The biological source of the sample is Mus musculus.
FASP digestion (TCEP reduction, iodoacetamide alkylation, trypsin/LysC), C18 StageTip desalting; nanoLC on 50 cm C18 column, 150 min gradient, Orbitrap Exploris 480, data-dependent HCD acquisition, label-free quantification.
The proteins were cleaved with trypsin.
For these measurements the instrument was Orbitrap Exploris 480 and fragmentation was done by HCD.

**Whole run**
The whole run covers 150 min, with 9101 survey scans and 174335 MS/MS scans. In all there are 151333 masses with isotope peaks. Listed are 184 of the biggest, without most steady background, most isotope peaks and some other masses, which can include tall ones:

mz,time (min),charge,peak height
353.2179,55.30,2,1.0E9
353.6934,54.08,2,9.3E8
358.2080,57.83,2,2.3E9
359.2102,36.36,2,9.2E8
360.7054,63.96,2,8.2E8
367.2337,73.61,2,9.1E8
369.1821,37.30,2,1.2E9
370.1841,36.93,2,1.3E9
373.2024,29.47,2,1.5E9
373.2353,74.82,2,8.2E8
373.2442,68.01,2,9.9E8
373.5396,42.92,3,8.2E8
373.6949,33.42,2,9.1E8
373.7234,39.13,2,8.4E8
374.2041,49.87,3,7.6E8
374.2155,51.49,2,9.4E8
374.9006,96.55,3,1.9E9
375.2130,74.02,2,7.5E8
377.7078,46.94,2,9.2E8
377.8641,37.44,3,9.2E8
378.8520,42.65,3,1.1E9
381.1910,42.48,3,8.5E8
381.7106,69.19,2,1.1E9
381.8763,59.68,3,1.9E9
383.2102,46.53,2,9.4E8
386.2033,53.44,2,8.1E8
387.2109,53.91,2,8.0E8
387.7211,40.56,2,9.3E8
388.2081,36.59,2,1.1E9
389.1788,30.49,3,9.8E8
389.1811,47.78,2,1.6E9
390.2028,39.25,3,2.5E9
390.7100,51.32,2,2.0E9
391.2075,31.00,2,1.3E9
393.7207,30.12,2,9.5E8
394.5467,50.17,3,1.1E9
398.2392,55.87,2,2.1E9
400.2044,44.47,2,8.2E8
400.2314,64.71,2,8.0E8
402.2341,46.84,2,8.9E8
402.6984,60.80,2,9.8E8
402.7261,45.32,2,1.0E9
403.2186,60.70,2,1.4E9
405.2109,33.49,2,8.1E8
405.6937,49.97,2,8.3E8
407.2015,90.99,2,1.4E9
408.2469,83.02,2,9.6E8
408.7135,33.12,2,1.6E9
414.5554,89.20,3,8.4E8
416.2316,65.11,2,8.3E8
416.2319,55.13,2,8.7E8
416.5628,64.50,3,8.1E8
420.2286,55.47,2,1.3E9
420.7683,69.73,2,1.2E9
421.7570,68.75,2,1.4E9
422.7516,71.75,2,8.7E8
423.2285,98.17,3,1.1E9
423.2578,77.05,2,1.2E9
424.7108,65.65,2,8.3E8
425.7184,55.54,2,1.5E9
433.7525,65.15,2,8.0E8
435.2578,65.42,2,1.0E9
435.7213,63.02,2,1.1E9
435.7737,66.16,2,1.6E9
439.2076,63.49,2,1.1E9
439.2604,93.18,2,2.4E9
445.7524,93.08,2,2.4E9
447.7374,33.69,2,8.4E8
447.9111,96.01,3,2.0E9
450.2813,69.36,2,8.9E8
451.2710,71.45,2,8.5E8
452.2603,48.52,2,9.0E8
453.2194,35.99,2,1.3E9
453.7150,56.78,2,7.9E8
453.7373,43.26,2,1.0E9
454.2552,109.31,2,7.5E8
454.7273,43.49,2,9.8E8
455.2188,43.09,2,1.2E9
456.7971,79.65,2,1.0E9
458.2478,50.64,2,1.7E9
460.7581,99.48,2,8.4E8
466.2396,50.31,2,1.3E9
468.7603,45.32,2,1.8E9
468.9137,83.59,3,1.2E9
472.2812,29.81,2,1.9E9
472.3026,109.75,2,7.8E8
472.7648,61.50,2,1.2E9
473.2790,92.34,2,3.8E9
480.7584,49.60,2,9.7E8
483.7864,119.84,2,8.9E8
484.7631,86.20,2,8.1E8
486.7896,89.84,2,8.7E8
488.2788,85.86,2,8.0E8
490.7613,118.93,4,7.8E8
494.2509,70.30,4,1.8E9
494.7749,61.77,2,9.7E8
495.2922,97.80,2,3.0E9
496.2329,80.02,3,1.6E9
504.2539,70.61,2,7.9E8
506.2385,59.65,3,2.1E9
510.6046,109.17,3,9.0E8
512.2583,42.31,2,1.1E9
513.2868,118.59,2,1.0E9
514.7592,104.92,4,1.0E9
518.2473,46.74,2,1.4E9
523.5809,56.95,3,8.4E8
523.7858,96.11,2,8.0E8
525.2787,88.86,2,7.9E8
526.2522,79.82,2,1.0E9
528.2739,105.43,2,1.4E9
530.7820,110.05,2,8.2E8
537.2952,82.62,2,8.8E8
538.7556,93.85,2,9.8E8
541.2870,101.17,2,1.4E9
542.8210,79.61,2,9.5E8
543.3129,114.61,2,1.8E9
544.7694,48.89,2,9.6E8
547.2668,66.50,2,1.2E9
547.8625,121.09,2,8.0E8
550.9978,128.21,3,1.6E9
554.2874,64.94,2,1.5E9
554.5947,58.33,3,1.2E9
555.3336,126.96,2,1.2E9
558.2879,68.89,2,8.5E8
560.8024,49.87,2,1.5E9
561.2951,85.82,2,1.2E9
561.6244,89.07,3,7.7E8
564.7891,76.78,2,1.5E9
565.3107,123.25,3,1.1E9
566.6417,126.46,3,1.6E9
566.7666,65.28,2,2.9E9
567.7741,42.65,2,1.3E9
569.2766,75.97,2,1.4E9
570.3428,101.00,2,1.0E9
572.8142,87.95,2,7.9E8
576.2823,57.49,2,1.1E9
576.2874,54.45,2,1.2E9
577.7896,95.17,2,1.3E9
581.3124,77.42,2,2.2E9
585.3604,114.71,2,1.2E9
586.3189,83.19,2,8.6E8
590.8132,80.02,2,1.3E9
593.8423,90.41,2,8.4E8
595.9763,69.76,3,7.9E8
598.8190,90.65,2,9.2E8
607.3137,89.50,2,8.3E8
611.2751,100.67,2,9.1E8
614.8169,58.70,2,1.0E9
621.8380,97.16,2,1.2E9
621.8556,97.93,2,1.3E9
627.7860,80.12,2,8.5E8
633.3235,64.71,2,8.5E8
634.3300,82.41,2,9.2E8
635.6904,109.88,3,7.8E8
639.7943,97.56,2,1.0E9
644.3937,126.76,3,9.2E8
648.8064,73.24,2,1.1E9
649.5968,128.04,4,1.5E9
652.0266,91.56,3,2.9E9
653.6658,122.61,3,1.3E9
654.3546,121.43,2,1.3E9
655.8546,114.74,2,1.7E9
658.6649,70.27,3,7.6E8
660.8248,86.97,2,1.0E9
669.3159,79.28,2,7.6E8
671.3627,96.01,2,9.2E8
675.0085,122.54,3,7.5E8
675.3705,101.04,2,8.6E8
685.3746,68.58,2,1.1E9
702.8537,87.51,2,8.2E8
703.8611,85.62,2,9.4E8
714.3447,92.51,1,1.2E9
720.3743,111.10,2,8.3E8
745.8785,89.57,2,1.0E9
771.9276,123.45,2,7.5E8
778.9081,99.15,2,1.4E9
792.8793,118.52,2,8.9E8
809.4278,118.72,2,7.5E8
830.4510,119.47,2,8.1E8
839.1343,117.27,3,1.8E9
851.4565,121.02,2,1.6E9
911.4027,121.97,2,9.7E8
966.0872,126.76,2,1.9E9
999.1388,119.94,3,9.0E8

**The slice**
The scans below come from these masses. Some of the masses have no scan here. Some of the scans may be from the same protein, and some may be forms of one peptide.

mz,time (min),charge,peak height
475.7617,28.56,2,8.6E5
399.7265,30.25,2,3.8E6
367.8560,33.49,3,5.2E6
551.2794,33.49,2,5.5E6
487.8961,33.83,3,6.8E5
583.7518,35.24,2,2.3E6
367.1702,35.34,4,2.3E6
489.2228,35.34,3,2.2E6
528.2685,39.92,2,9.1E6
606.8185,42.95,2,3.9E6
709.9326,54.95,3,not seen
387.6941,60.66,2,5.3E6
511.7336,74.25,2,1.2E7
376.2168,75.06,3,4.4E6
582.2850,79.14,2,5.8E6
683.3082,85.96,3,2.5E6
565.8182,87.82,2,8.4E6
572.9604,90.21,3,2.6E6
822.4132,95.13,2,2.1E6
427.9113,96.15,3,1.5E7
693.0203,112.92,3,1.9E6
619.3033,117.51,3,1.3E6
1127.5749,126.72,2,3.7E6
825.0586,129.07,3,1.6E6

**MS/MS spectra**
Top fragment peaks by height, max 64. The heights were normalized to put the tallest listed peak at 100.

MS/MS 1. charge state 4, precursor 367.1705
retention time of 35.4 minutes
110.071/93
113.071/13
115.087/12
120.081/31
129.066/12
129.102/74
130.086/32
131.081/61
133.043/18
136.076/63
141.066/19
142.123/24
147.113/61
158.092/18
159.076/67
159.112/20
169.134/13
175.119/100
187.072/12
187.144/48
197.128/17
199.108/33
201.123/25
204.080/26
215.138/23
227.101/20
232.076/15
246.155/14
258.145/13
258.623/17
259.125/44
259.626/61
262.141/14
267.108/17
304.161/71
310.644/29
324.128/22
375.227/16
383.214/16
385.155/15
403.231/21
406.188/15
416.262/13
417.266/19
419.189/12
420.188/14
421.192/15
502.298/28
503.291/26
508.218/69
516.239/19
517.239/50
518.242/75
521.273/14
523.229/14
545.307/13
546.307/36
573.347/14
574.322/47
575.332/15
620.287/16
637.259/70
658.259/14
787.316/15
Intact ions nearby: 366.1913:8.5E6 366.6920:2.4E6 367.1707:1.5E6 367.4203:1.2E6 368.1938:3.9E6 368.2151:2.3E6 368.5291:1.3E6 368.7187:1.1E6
Proposed peptide: ANAHSVVEC(cam)DHAR
ID confidence: 90%
Ion assignments:
ion	m/z
H immonium	110.071
C(cam) immonium	133.043
a2	158.092
y1	175.119
y2	246.155
y3	383.214
y6-H2O²⁺	385.155
y6	787.316

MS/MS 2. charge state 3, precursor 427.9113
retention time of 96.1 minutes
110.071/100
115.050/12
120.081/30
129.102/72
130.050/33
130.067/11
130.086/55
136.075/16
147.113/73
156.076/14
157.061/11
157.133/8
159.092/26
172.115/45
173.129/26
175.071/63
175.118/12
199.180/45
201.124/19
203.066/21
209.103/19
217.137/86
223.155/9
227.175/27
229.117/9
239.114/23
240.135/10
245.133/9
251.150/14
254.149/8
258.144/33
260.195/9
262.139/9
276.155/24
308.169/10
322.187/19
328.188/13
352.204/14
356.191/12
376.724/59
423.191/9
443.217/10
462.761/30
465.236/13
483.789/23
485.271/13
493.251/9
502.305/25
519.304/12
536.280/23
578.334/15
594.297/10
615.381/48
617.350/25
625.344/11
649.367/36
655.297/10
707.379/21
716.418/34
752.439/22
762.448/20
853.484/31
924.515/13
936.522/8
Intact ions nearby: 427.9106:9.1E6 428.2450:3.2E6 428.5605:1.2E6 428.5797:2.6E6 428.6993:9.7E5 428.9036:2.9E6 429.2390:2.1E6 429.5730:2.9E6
Proposed peptide: unassigned

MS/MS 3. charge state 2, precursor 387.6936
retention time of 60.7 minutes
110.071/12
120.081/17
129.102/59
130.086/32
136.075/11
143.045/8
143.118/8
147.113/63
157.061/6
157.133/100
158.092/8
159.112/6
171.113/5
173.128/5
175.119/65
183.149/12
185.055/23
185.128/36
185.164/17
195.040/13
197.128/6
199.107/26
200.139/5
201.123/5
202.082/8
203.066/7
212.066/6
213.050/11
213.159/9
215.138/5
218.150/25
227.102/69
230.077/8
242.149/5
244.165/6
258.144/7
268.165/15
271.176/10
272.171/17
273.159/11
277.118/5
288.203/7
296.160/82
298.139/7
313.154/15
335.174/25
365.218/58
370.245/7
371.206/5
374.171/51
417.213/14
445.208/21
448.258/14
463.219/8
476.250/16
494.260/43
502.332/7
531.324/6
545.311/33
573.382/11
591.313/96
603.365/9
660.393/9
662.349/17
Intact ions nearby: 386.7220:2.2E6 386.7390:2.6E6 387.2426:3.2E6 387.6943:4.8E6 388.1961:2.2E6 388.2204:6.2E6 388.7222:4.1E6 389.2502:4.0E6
Proposed peptide: DNPLGMK
ID confidence: 90%
Ion assignments:
ion	m/z
y1-H2O	129.102
y1-NH3	130.086
y1	147.113
a2	202.082
b2-H2O	212.066
b2-NH3	213.050
b2	230.077
y5²⁺	273.159
y3	335.174
y4	448.258
y5	545.311
Looks chimeric with: LAPEFAK, 2+, precursor 388.22. Ions: b2 185.128, y2 218.150, y3 365.218, y4 494.260, y5 591.313, y6 662.349

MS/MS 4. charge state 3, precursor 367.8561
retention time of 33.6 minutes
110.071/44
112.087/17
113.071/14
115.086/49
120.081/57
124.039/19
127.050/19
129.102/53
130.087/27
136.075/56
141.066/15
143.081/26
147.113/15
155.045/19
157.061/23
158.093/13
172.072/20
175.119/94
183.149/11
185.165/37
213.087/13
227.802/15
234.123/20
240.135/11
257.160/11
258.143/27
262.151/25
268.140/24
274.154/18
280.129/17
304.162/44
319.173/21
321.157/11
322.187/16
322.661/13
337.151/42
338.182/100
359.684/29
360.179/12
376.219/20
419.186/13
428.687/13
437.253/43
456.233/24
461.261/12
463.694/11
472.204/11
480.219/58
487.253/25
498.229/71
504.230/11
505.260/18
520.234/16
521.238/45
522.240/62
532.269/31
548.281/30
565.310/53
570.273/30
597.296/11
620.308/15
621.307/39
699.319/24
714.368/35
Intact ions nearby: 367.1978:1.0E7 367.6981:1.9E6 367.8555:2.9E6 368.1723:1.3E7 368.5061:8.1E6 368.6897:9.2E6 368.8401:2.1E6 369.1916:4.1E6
Proposed peptide: ERPDVETQK
ID confidence: 99%
Ion assignments:
ion	m/z
R-NH3 immonium	112.087
y1-H2O	129.102
y1-NH3	130.087
y1	147.113
y2-H2O	257.160
y2-NH3	258.143
b2-H2O	268.140
y6²⁺	360.179
y3	376.219
b4-H2O	480.219
y4-H2O	487.253
b4	498.229
y4	505.260
b5	597.296
Looks chimeric with: AANFENHSGR, 3+, precursor 368.18. Ions: b2 143.081, y1 175.119, y3 319.173, y4 456.233, y5 570.273, y6 699.319

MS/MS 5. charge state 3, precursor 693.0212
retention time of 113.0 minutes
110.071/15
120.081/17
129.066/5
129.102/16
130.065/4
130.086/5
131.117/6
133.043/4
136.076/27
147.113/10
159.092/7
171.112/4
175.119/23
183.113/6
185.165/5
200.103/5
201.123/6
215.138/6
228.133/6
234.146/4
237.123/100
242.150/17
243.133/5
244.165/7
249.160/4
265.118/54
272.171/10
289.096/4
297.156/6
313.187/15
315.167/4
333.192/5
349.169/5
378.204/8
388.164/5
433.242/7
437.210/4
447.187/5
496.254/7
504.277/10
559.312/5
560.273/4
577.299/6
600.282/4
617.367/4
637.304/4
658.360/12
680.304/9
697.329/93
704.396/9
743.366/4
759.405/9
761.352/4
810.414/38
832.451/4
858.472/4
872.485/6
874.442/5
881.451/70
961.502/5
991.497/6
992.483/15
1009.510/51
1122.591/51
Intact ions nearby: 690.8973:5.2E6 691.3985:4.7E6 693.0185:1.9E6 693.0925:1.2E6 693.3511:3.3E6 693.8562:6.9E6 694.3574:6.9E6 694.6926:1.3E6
Proposed peptide: VSQISDMILEEQSLAAQSK
ID confidence: 90%
Ion assignments:
ion	m/z
y1-H2O	129.102
y1-NH3	130.086
y1	147.113
y2	234.146
b3-H2O	297.156
b3	315.167
y4	433.242
y5	504.277
y6	617.367
y7	704.396
b7	761.352
y8	832.451
b8	874.442
y9	961.502
Looks chimeric with: TYSYLTPDLWK, 2+, precursor 693.85. Ions: b2 265.118, y2 333.192, y5 658.360, y6 759.405, y7 872.485, y9 1122.591

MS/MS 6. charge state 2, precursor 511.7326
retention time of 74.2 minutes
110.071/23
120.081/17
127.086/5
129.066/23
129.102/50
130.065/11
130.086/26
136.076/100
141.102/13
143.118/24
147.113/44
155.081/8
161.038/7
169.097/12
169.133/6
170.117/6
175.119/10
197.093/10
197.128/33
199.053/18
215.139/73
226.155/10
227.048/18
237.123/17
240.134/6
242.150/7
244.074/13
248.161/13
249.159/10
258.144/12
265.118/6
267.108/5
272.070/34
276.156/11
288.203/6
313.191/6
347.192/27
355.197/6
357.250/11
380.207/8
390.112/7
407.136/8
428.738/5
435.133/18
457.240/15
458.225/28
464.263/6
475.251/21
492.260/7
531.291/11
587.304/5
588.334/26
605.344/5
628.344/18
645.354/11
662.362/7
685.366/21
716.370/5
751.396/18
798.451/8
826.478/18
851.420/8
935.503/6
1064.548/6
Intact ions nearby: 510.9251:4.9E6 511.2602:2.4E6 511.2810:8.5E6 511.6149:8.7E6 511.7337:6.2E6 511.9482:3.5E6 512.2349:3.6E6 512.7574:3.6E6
Proposed peptide: C(cam)ELDIMNK
ID confidence: 60%
Ion assignments:
ion	m/z
y1-H2O	129.102
y1-NH3	130.086
y1	147.113
b2-H2O	272.070
y6-NH3	716.370
Looks chimeric with: EIPKEHLGPPWTK, 3+, precursor 511.28. Ions: y2 248.161, y4 531.291, y5 628.344, y6 685.366, y7 798.451, y8 935.503, y9 1064.548

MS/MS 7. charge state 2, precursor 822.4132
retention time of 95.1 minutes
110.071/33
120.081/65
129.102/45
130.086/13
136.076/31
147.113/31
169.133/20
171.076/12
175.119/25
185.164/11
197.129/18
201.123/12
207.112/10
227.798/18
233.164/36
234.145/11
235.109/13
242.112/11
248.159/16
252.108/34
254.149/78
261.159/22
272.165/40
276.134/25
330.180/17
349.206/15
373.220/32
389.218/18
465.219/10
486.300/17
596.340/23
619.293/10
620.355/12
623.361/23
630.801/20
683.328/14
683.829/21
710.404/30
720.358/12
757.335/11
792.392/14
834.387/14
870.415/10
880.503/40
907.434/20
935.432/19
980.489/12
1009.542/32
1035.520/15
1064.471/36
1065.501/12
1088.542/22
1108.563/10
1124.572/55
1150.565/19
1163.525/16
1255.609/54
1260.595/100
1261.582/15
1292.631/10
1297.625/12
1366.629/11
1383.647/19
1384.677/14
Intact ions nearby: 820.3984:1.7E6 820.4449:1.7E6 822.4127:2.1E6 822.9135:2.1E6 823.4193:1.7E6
Proposed peptide: IFQMDEGLSHITPR
ID confidence: 99%
Ion assignments:
ion	m/z
H immonium	110.071
F immonium	120.081
y1	175.119
a2	233.164
b2	261.159
y3	373.220
b3	389.218
y4	486.300
y11-H2O²⁺	619.293
y5	623.361
y12-H2O²⁺	683.328
y12-NH3²⁺	683.829
y6	710.404
y8	880.503
y9	1009.542
y10	1124.572
y11	1255.609
y12-NH3	1366.629
y12	1383.647

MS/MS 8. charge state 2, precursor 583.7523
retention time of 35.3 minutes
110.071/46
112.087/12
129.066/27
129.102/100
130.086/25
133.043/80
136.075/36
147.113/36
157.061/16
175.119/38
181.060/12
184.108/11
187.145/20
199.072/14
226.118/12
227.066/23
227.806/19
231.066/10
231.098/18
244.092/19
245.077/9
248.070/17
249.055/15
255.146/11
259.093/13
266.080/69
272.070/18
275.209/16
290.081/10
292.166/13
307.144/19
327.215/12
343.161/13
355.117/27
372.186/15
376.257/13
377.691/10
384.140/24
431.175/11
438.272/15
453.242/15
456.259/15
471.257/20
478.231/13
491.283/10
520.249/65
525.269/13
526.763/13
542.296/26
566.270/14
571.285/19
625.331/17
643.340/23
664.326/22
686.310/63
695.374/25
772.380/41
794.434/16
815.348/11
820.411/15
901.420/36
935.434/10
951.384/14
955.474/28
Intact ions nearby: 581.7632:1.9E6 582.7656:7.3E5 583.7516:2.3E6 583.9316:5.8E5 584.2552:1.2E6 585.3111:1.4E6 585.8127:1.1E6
Proposed peptide: KNEVATEEC(cam)S
ID confidence: 99%
Ion assignments:
ion	m/z
C(cam) immonium	133.043
b2-NH3	226.118
y2-H2O	248.070
y2	266.080
NEV internal	343.161
b3	372.186
b7-H2O²⁺	377.691
ATEE internal	431.175
b4-H2O	453.242
b4	471.257
b5-NH3	525.269
b5	542.296
b6-H2O	625.331
b6	643.340
b7	772.380
b8	901.420
Looks chimeric with: RVAEDDEDDDVDTKK, 3+, precursor 583.93. Ions: y1 147.113, y2 275.209, b3 327.215, y3 376.257, b4 456.259, y4 491.283, b5 571.285, b6 686.310, b7 815.348, y8 935.434

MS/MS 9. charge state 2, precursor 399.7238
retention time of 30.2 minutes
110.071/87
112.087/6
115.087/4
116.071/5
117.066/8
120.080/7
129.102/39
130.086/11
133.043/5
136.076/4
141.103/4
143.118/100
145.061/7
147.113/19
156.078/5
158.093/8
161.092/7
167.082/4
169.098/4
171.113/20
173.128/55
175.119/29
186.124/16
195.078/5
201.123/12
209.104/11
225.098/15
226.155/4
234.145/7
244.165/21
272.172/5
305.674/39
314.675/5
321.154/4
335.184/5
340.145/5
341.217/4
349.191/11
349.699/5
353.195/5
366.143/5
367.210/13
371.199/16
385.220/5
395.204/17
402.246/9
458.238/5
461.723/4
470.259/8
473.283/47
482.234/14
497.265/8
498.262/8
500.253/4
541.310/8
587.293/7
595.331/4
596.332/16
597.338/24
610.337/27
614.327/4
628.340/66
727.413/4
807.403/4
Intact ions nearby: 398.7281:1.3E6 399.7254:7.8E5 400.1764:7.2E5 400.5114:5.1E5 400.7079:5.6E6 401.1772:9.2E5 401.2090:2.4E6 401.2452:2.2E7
Proposed peptide: AVSGLHSK
ID confidence: 90%
Ion assignments:
ion	m/z
H immonium	110.071
SG-CO internal	117.066
y1-H2O	129.102
y1-NH3	130.086
a2	143.118
SG internal	145.061
y1	147.113
b2	171.113
HS internal	225.098
y2	234.145
y6²⁺	314.675
y3-H2O	353.195
SGLH internal	395.204
y5	541.310
y6-H2O	610.337
y6	628.340
y7	727.413

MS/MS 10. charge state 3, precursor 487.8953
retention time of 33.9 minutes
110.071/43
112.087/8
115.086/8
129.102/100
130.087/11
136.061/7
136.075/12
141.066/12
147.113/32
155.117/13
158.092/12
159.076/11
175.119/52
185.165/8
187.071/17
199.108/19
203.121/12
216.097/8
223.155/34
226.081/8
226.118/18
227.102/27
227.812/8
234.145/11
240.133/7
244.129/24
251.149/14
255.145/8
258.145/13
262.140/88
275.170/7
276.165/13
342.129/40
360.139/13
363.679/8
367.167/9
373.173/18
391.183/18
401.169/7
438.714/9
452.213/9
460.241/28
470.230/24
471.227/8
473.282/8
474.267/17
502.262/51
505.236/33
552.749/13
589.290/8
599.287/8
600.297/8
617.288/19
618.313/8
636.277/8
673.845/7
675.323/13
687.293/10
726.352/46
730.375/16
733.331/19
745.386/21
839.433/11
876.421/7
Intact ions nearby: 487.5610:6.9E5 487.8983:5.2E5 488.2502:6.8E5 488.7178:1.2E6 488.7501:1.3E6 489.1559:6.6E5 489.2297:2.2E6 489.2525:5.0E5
Proposed peptide: ADGKEEGVSQ(deam)PESK
ID confidence: 45%
Other candidates: ADGKEEGVSQPESK at M+1 (30%); TIFMGYLNMEDK (20%)
Ion assignments, taking the likeliest candidate:
ion	m/z
y1-H2O	129.102
y1-NH3	130.087
y1	147.113
a2	159.076
b2	187.071
a3	216.097
b3-H2O	226.081
y2	234.145
y4	460.241
b7	687.293

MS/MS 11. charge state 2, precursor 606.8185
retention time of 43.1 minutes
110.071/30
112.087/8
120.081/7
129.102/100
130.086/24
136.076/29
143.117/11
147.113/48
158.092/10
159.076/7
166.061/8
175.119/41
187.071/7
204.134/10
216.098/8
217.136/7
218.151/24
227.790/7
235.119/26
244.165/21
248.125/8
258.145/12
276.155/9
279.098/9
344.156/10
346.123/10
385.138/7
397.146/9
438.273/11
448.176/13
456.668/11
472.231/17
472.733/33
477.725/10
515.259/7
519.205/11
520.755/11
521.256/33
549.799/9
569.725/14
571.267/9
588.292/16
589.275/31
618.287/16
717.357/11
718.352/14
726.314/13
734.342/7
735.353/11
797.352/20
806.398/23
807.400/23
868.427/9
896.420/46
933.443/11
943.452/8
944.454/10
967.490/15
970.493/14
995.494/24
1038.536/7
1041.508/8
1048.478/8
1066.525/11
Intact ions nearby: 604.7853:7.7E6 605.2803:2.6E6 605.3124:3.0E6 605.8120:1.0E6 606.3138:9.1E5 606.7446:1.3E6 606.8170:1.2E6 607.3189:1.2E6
Proposed peptide: DANGRPDAVVAK
ID confidence: 99%
Ion assignments:
ion	m/z
R-NH3 immonium	112.087
y1-H2O	129.102
y1-NH3	130.086
y1	147.113
a2	159.076
b2	187.071
y2	218.151
b7	726.314
b8	797.352
a9	868.427
b9	896.420
a10	967.490
b10	995.494
a11	1038.536
b11	1066.525

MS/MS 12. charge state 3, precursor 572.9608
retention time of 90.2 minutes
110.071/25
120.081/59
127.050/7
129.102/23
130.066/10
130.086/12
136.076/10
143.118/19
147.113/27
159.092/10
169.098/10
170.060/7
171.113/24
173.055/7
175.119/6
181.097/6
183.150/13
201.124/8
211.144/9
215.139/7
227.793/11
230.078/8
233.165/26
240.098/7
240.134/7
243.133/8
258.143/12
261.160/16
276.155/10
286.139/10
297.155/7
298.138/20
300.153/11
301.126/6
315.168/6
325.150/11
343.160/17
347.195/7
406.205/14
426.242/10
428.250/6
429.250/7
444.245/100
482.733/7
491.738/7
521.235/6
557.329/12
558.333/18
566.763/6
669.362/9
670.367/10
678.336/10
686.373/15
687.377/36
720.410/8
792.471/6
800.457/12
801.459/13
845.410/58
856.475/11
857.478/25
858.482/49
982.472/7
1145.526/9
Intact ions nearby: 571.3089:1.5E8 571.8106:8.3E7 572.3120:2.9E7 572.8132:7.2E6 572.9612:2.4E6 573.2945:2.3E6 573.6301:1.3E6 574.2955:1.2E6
Proposed peptide: FLTPIYHPNIDSSGR
ID confidence: 99%
Ion assignments:
ion	m/z
H immonium	110.071
F immonium	120.081
Y immonium	136.076
y1	175.119
a2	233.165
b2	261.160
NID internal	343.160
y4	406.205
y9-H2O²⁺	482.733
y9²⁺	491.738
y5	521.235
y12²⁺	678.336
y8	845.410
y9	982.472
y10	1145.526

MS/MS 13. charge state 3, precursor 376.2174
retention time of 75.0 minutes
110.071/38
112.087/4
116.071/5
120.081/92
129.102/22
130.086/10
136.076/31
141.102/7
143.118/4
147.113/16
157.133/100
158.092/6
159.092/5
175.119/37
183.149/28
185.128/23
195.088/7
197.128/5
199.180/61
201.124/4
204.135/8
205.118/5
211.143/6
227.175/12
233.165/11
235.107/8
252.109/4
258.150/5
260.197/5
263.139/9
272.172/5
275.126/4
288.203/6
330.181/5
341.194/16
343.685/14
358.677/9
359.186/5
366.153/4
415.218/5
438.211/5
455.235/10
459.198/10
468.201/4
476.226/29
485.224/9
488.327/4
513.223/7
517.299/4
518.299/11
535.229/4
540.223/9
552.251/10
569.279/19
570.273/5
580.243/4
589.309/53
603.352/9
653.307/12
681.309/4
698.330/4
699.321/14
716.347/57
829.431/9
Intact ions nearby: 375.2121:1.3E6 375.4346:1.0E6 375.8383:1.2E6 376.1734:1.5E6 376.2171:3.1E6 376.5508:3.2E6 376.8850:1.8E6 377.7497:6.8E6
Proposed peptide: AILIFNNHGK
ID confidence: 99%
Ion assignments:
ion	m/z
H immonium	110.071
F immonium	120.081
y1-H2O	129.102
y1-NH3	130.086
y1	147.113
a2	157.133
b2	185.128
HG internal	195.088
IL-CO internal	199.180
y2	204.135
IL internal	227.175
NH internal	252.109
y3	341.194
y6²⁺	358.677
NNH internal	366.153
y7²⁺	415.218
y4-NH3	438.211
y4	455.235
FNNH internal	513.223
y5-NH3	552.251
y5	569.279
y6-NH3	699.321
y6	716.347
y7	829.431

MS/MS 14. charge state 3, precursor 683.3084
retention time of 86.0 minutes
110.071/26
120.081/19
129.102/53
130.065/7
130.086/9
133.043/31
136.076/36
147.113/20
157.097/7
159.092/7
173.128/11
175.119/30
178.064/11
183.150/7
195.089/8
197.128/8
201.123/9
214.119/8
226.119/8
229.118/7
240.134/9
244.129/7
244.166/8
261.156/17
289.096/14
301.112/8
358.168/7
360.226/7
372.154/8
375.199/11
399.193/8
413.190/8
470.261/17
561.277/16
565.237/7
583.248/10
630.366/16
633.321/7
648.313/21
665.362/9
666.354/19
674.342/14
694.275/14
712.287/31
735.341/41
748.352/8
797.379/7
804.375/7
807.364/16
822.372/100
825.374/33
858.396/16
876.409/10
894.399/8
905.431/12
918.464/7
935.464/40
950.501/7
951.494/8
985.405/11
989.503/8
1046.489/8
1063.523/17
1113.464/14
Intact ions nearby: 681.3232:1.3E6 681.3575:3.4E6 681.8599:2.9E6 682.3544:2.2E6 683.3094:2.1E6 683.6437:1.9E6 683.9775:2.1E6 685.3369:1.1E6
Proposed peptide: ETHSQELC(cam)QLSSSWAER
ID confidence: 99%
Ion assignments:
ion	m/z
H immonium	110.071
C(cam) immonium	133.043
W immonium	159.092
LS-CO internal	173.128
y1	175.119
LS internal	201.123
C(cam)Q internal	289.096
y3-NH3	358.168
y3	375.199
b7²⁺	413.190
y4	561.277
b5-H2O	565.237
b5	583.248
y5	648.313
b6-H2O	694.275
b6	712.287
y6	735.341
y13²⁺	797.379
b7-H2O	807.364
y7	822.372
b7	825.374
y8	935.464
b8	985.405
y9-NH3	1046.489
y9	1063.523
b9	1113.464

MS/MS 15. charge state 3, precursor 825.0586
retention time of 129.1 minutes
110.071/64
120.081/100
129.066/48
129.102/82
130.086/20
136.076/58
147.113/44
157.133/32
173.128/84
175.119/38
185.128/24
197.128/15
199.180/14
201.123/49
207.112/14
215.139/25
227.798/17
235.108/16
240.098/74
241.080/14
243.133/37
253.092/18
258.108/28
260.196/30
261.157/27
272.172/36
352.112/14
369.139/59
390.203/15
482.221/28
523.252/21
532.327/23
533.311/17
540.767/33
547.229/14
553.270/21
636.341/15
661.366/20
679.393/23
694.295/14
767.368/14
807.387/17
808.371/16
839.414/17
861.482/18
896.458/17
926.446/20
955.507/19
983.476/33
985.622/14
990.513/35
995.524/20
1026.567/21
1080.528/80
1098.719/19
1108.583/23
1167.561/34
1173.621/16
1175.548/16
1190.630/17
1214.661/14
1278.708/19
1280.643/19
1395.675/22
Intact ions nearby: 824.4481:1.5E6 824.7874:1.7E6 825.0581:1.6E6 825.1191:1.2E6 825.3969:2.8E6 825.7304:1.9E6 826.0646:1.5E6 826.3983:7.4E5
Proposed peptide: EQELFFFHDLSPGSC(cam)FFLPR
ID confidence: 99%
Ion assignments:
ion	m/z
H immonium	110.071
F immonium	120.081
LS-CO internal	173.128
y1	175.119
LS internal	201.123
EL-CO internal	215.139
b2-H2O	240.098
b2-NH3	241.080
EL internal	243.133
HD internal	253.092
b2	258.108
LF internal	261.157
y2	272.172
b3-H2O	369.139
ELF internal	390.203
b4-H2O	482.221
y4	532.327
y9²⁺	540.767
FFHD internal	547.229
y5	679.393
y6	839.414
y7	926.446
y8	983.476
y9	1080.528
y10	1167.561
y11	1280.643
y12	1395.675
Looks chimeric with: SALSGHLETVILGLLK, 2+, precursor 825.99. Ions: y1 147.113, y2 260.196, b6 553.270, y9 985.622, y10 1098.719, b13 1278.708

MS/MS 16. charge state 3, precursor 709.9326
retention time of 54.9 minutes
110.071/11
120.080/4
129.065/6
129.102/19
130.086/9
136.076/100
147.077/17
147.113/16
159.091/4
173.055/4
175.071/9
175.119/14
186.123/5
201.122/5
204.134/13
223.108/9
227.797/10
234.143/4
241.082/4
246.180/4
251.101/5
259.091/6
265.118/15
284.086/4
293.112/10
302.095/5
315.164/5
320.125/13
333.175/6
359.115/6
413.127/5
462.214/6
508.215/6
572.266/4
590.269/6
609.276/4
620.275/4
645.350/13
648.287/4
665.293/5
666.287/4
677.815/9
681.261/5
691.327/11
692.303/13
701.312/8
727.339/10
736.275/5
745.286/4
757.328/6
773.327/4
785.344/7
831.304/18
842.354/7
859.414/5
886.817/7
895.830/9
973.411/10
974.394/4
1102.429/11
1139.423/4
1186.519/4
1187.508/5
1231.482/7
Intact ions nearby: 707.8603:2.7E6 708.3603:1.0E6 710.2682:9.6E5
Proposed peptide: SSYEGDEEEEMDHQEEGK
ID confidence: 99%
Ion assignments:
ion	m/z
H immonium	110.071
y1-H2O	129.102
y1-NH3	130.086
Y immonium	136.076
a2	147.077
y1	147.113
GD internal	173.055
b2	175.071
y2-H2O	186.123
y2	204.134
SY-CO internal	223.108
EE-H2O internal	241.082
SY internal	251.101
EE internal	259.091
YE-CO internal	265.118
EGD-H2O internal	284.086
YE internal	293.112
EGD internal	302.095
y3-H2O	315.164
b3-H2O	320.125
y3	333.175
y4	462.214
y5-H2O	572.266
y5	590.269
y6	727.339
y12-H2O²⁺	736.275
y12²⁺	745.286
y14²⁺	831.304
y7	842.354
y15-H2O²⁺	886.817
y15²⁺	895.830
y8	973.411
y9	1102.429
y10	1231.482

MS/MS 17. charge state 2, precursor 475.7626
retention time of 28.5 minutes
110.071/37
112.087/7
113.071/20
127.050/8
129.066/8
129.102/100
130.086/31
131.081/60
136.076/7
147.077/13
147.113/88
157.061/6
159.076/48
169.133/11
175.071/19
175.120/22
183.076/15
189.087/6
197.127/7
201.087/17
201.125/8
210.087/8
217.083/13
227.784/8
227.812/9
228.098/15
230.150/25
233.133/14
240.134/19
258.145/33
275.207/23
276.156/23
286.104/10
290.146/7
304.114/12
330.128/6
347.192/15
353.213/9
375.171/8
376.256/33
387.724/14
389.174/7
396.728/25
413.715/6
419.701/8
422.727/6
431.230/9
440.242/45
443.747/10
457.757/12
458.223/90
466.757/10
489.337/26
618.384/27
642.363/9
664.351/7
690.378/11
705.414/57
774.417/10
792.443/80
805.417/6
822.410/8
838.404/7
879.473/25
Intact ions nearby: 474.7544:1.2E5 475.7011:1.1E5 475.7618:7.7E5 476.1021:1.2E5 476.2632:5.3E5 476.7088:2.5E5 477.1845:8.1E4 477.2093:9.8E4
Proposed peptide: ASSSEITKK
ID confidence: 99%
Ion assignments:
ion	m/z
y1-H2O	129.102
y1-NH3	130.086
a2	131.081
SS-CO internal	147.077
y1	147.113
SS-H2O internal	157.061
b2	159.076
SS internal	175.071
SE-CO internal	189.087
SE internal	217.083
b3-H2O	228.098
TK internal	230.150
y2	275.207
SSE-H2O internal	286.104
SSE internal	304.114
y6²⁺	353.213
y3	376.256
y7-H2O²⁺	387.724
y7²⁺	396.728
y8-H2O²⁺	431.230
y8²⁺	440.242
p-H2O²⁺	466.757
y4	489.337
y5	618.384
y6	705.414
y7	792.443
y8	879.473

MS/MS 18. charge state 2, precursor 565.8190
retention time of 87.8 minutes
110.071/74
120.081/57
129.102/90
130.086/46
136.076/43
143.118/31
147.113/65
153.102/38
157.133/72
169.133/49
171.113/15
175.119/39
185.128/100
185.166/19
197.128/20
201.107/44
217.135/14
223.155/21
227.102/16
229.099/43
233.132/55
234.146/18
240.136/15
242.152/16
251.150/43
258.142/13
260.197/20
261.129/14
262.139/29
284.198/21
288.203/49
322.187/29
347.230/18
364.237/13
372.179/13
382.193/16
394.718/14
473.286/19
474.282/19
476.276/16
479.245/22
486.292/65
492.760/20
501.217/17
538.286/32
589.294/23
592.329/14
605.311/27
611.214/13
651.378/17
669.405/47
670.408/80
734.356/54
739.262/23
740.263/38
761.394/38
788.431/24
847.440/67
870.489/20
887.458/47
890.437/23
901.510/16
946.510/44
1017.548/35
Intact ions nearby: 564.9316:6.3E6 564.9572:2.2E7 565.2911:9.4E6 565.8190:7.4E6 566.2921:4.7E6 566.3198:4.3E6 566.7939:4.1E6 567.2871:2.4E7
Proposed peptide: IAVLEEELSK
ID confidence: 99%
Ion assignments:
ion	m/z
y1-H2O	129.102
y1-NH3	130.086
y1	147.113
a2	157.133
b2	185.128
y2	234.146
b3	284.198
y3	347.230
LEE internal	372.179
y4	476.276
LEEE internal	501.217
y5	605.311
y6	734.356
y7	847.440
y8	946.510
y9	1017.548

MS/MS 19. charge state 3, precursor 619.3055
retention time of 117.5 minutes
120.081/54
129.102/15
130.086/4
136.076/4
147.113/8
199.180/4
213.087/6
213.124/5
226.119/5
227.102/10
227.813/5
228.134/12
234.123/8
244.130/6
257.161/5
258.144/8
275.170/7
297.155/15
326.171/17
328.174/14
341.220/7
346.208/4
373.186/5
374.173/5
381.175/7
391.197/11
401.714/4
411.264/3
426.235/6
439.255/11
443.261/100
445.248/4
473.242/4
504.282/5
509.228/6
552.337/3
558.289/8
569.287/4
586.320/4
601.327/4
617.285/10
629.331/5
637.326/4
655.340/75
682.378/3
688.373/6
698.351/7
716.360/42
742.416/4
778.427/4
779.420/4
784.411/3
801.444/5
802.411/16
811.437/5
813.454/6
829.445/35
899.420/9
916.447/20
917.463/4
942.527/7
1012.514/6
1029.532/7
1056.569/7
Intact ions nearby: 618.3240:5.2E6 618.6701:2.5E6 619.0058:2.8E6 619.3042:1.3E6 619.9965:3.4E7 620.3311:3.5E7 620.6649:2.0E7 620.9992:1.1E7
Proposed peptide: unassigned
A peptide near this m/z would explain some peaks: DKFPEVIINFPDPAQK, 3+, precursor 620.00. Ions: y1 147.113, b2 244.130, y2 275.170, y3 346.208, b3 391.197, y4 443.261, y5 558.289, y6 655.340, b6 716.360, y7 802.411, b7 829.445, y8 916.447, b8 942.527, y9 1029.532, b9 1056.569

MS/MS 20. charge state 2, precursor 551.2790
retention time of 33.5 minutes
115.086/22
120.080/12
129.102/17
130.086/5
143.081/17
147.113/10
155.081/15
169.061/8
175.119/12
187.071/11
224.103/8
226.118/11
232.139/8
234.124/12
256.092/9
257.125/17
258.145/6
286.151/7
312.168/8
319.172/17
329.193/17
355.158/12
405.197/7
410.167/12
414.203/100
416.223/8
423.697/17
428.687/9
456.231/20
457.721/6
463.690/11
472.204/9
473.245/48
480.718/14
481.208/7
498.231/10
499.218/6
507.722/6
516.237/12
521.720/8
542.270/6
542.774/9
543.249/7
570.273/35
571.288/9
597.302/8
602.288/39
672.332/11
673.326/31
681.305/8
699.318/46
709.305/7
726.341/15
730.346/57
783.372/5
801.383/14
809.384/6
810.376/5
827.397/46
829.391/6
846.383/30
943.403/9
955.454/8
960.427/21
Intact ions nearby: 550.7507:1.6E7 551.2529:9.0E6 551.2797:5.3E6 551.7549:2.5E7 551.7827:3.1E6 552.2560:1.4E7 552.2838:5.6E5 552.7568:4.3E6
Same neutral mass as scan 4, at another charge and at about the same time. Recurring here: that scan's b4, b5 and y1.
Proposed peptide: ERPDVETQK
ID confidence: 95%
Ion assignments:
ion	m/z
y1-H2O	129.102
y1-NH3	130.086
y1	147.113
y2-NH3	258.145
b2	286.151
b6-NH3²⁺	355.158
b7-H2O²⁺	405.197
b7²⁺	414.203
b4-NH3	481.208
b4	498.231
p-H2O²⁺	542.270
p-NH3²⁺	542.774
b5	597.302
b6-NH3	709.305
b6	726.341
b7-H2O	809.384
b7-NH3	810.376
b7	827.397
b8	955.454
Looks chimeric with: EGSPGAEGSPGR, 2+, precursor 550.75. Ions: y1 175.119, b2 187.071, y2 232.139, y3 329.193, y4 416.223, y5 473.245, b6 499.218, y6 602.288, y7 673.326, y8 730.346

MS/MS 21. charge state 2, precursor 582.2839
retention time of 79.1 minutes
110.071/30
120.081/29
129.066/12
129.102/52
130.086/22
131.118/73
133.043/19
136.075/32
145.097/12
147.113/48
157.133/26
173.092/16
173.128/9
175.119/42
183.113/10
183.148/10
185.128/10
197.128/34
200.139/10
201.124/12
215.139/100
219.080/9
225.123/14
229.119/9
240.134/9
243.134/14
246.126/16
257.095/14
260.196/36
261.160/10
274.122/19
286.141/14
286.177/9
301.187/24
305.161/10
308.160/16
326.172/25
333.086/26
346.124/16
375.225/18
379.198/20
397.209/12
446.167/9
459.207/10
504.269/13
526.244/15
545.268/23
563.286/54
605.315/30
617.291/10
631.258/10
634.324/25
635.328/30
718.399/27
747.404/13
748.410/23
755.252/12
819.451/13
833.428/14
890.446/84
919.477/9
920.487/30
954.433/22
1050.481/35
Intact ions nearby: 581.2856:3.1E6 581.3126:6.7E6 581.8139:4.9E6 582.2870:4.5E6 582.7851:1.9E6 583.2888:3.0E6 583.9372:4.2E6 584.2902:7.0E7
Proposed peptide: LC(cam)GDLTEDLK
ID confidence: 99%
Ion assignments:
ion	m/z
y1-H2O	129.102
y1-NH3	130.086
C(cam) immonium	133.043
y1	147.113
a2	246.126
y2	260.196
b2	274.122
GDL internal	286.141
C(cam)GD internal	333.086
TED internal	346.124
y3	375.225
b4	446.167
DLTE internal	459.207
y4	504.269
y5	605.315
y6	718.399
y7	833.428
y8	890.446
y9	1050.481
Looks chimeric with: EITALAPSTMK, 2+, precursor 581.31. Ions: b2 243.134, y3 379.198, y5 563.286, y6 634.324, y7 747.404

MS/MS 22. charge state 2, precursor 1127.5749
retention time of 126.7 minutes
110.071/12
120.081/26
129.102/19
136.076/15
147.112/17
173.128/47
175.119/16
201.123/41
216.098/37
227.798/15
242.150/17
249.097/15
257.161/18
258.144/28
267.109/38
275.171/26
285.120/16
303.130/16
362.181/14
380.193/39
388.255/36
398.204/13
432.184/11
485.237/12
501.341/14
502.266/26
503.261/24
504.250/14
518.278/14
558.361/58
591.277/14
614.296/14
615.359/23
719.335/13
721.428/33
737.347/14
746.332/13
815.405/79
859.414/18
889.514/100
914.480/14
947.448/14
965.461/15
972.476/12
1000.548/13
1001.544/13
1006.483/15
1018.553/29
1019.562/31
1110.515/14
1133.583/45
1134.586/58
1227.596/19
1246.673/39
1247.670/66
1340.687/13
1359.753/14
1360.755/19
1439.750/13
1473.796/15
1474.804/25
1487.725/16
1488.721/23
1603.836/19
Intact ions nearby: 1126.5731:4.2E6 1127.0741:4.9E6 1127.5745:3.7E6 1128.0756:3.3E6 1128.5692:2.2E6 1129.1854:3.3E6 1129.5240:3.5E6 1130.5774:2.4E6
Proposed peptide: EHLIDELDYVLVPAEAWNK
ID confidence: 99%
Ion assignments:
ion	m/z
H immonium	110.071
y1-H2O	129.102
Y immonium	136.076
y1	147.112
b2-H2O	249.097
b2	267.109
b3-H2O	362.181
b3	380.193
y4	518.278
b10²⁺	614.296
b6-H2O	719.335
b6	737.347
y7	815.405
y8	914.480
b8-H2O	947.448
b8	965.461
b9-H2O	1110.515
b10	1227.596
b11	1340.687
b12	1439.750

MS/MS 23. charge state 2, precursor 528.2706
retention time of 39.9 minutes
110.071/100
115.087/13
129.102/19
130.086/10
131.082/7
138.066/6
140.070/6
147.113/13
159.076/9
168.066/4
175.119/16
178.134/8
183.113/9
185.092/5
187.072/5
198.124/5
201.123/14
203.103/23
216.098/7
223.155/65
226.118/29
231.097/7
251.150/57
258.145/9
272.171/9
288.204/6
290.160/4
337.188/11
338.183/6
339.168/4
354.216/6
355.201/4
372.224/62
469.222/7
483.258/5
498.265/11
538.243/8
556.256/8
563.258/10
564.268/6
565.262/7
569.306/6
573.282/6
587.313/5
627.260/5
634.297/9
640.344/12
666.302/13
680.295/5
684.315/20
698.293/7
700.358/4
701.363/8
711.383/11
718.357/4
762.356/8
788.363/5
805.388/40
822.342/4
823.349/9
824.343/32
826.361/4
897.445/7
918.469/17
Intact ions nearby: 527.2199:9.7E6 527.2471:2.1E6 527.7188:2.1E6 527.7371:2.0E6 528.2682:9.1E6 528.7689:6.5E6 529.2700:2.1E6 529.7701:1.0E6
Proposed peptide: HLSMSQPQK
ID confidence: 99%
Ion assignments:
ion	m/z
H immonium	110.071
y1-H2O	129.102
y1-NH3	130.086
y1	147.113
LS-H2O internal	183.113
QP-CO internal	198.124
LS internal	201.123
SQ internal	216.098
a2	223.155
QP internal	226.118
b2	251.150
y2-NH3	258.145
b3	338.183
y3-H2O	354.216
y3-NH3	355.201
y3	372.224
b4	469.222
y4-NH3	483.258
b5-H2O	538.243
b5	556.256
y5-H2O	569.306
y5	587.313
b6-H2O	666.302
b6	684.315
y6	718.357
y7-NH3	788.363
y7	805.388
y8	918.469

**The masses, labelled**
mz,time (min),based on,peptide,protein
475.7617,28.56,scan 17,ASSSEITKK,Kif11
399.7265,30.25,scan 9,AVSGLHSK,Kif11
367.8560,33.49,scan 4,ERPDVETQK,Usp4
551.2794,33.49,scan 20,ERPDVETQK,Usp4
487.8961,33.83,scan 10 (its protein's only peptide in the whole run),ADGKEEGVSQ(deam)PESK (only a guess),"Arid1b, if the peptide is right (rests on one peptide)"
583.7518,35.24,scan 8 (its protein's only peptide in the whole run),KNEVATEEC(cam)S,Senp8 (rests on one peptide)
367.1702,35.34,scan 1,ANAHSVVEC(cam)DHAR,Kif11
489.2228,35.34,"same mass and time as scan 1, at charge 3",ANAHSVVEC(cam)DHAR,Kif11
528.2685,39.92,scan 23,HLSMSQPQK,Usp4
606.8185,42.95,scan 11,DANGRPDAVVAK,Usp4
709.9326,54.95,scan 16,SSYEGDEEEEMDHQEEGK,Usp4
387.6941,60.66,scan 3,DNPLGMK,Usp4
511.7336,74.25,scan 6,C(cam)ELDIMNK (uncertain),"Crbn, if the peptide is right"
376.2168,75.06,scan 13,AILIFNNHGK,Ap3s1
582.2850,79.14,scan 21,LC(cam)GDLTEDLK,Kif11
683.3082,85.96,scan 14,ETHSQELC(cam)QLSSSWAER,Kif11
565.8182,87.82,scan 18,IAVLEEELSK,Kif11
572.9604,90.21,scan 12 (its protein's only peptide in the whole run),FLTPIYHPNIDSSGR,Ube2t (rests on one peptide)
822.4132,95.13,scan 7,IFQMDEGLSHITPR,Usp4
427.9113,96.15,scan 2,unlabelled,-
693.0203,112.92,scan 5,VSQISDMILEEQSLAAQSK,Kif11
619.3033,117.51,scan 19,unlabelled,-
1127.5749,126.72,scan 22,EHLIDELDYVLVPAEAWNK,Usp4
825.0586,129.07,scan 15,EQELFFFHDLSPGSC(cam)FFLPR,Tars3

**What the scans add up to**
- Scans 1, 5, 9, 14, 17, 18 and 21: 7 peptides of Kinesin-like protein KIF11 (Kif11, Q6P9P6). These scans cover residues 34-46, 425-434, 508-515, 599-617, 702-711, 715-731 and 856-864 of its 1052 residues.
- Scans 3, 4, 7, 11, 16, 20, 22 and 23: 7 peptides of Ubiquitin carboxyl-terminal hydrolase 4 (Usp4, P35123). These scans cover residues 9-17, 85-103, 342-348, 422-433, 546-559, 654-671 and 761-769 of its 962 residues.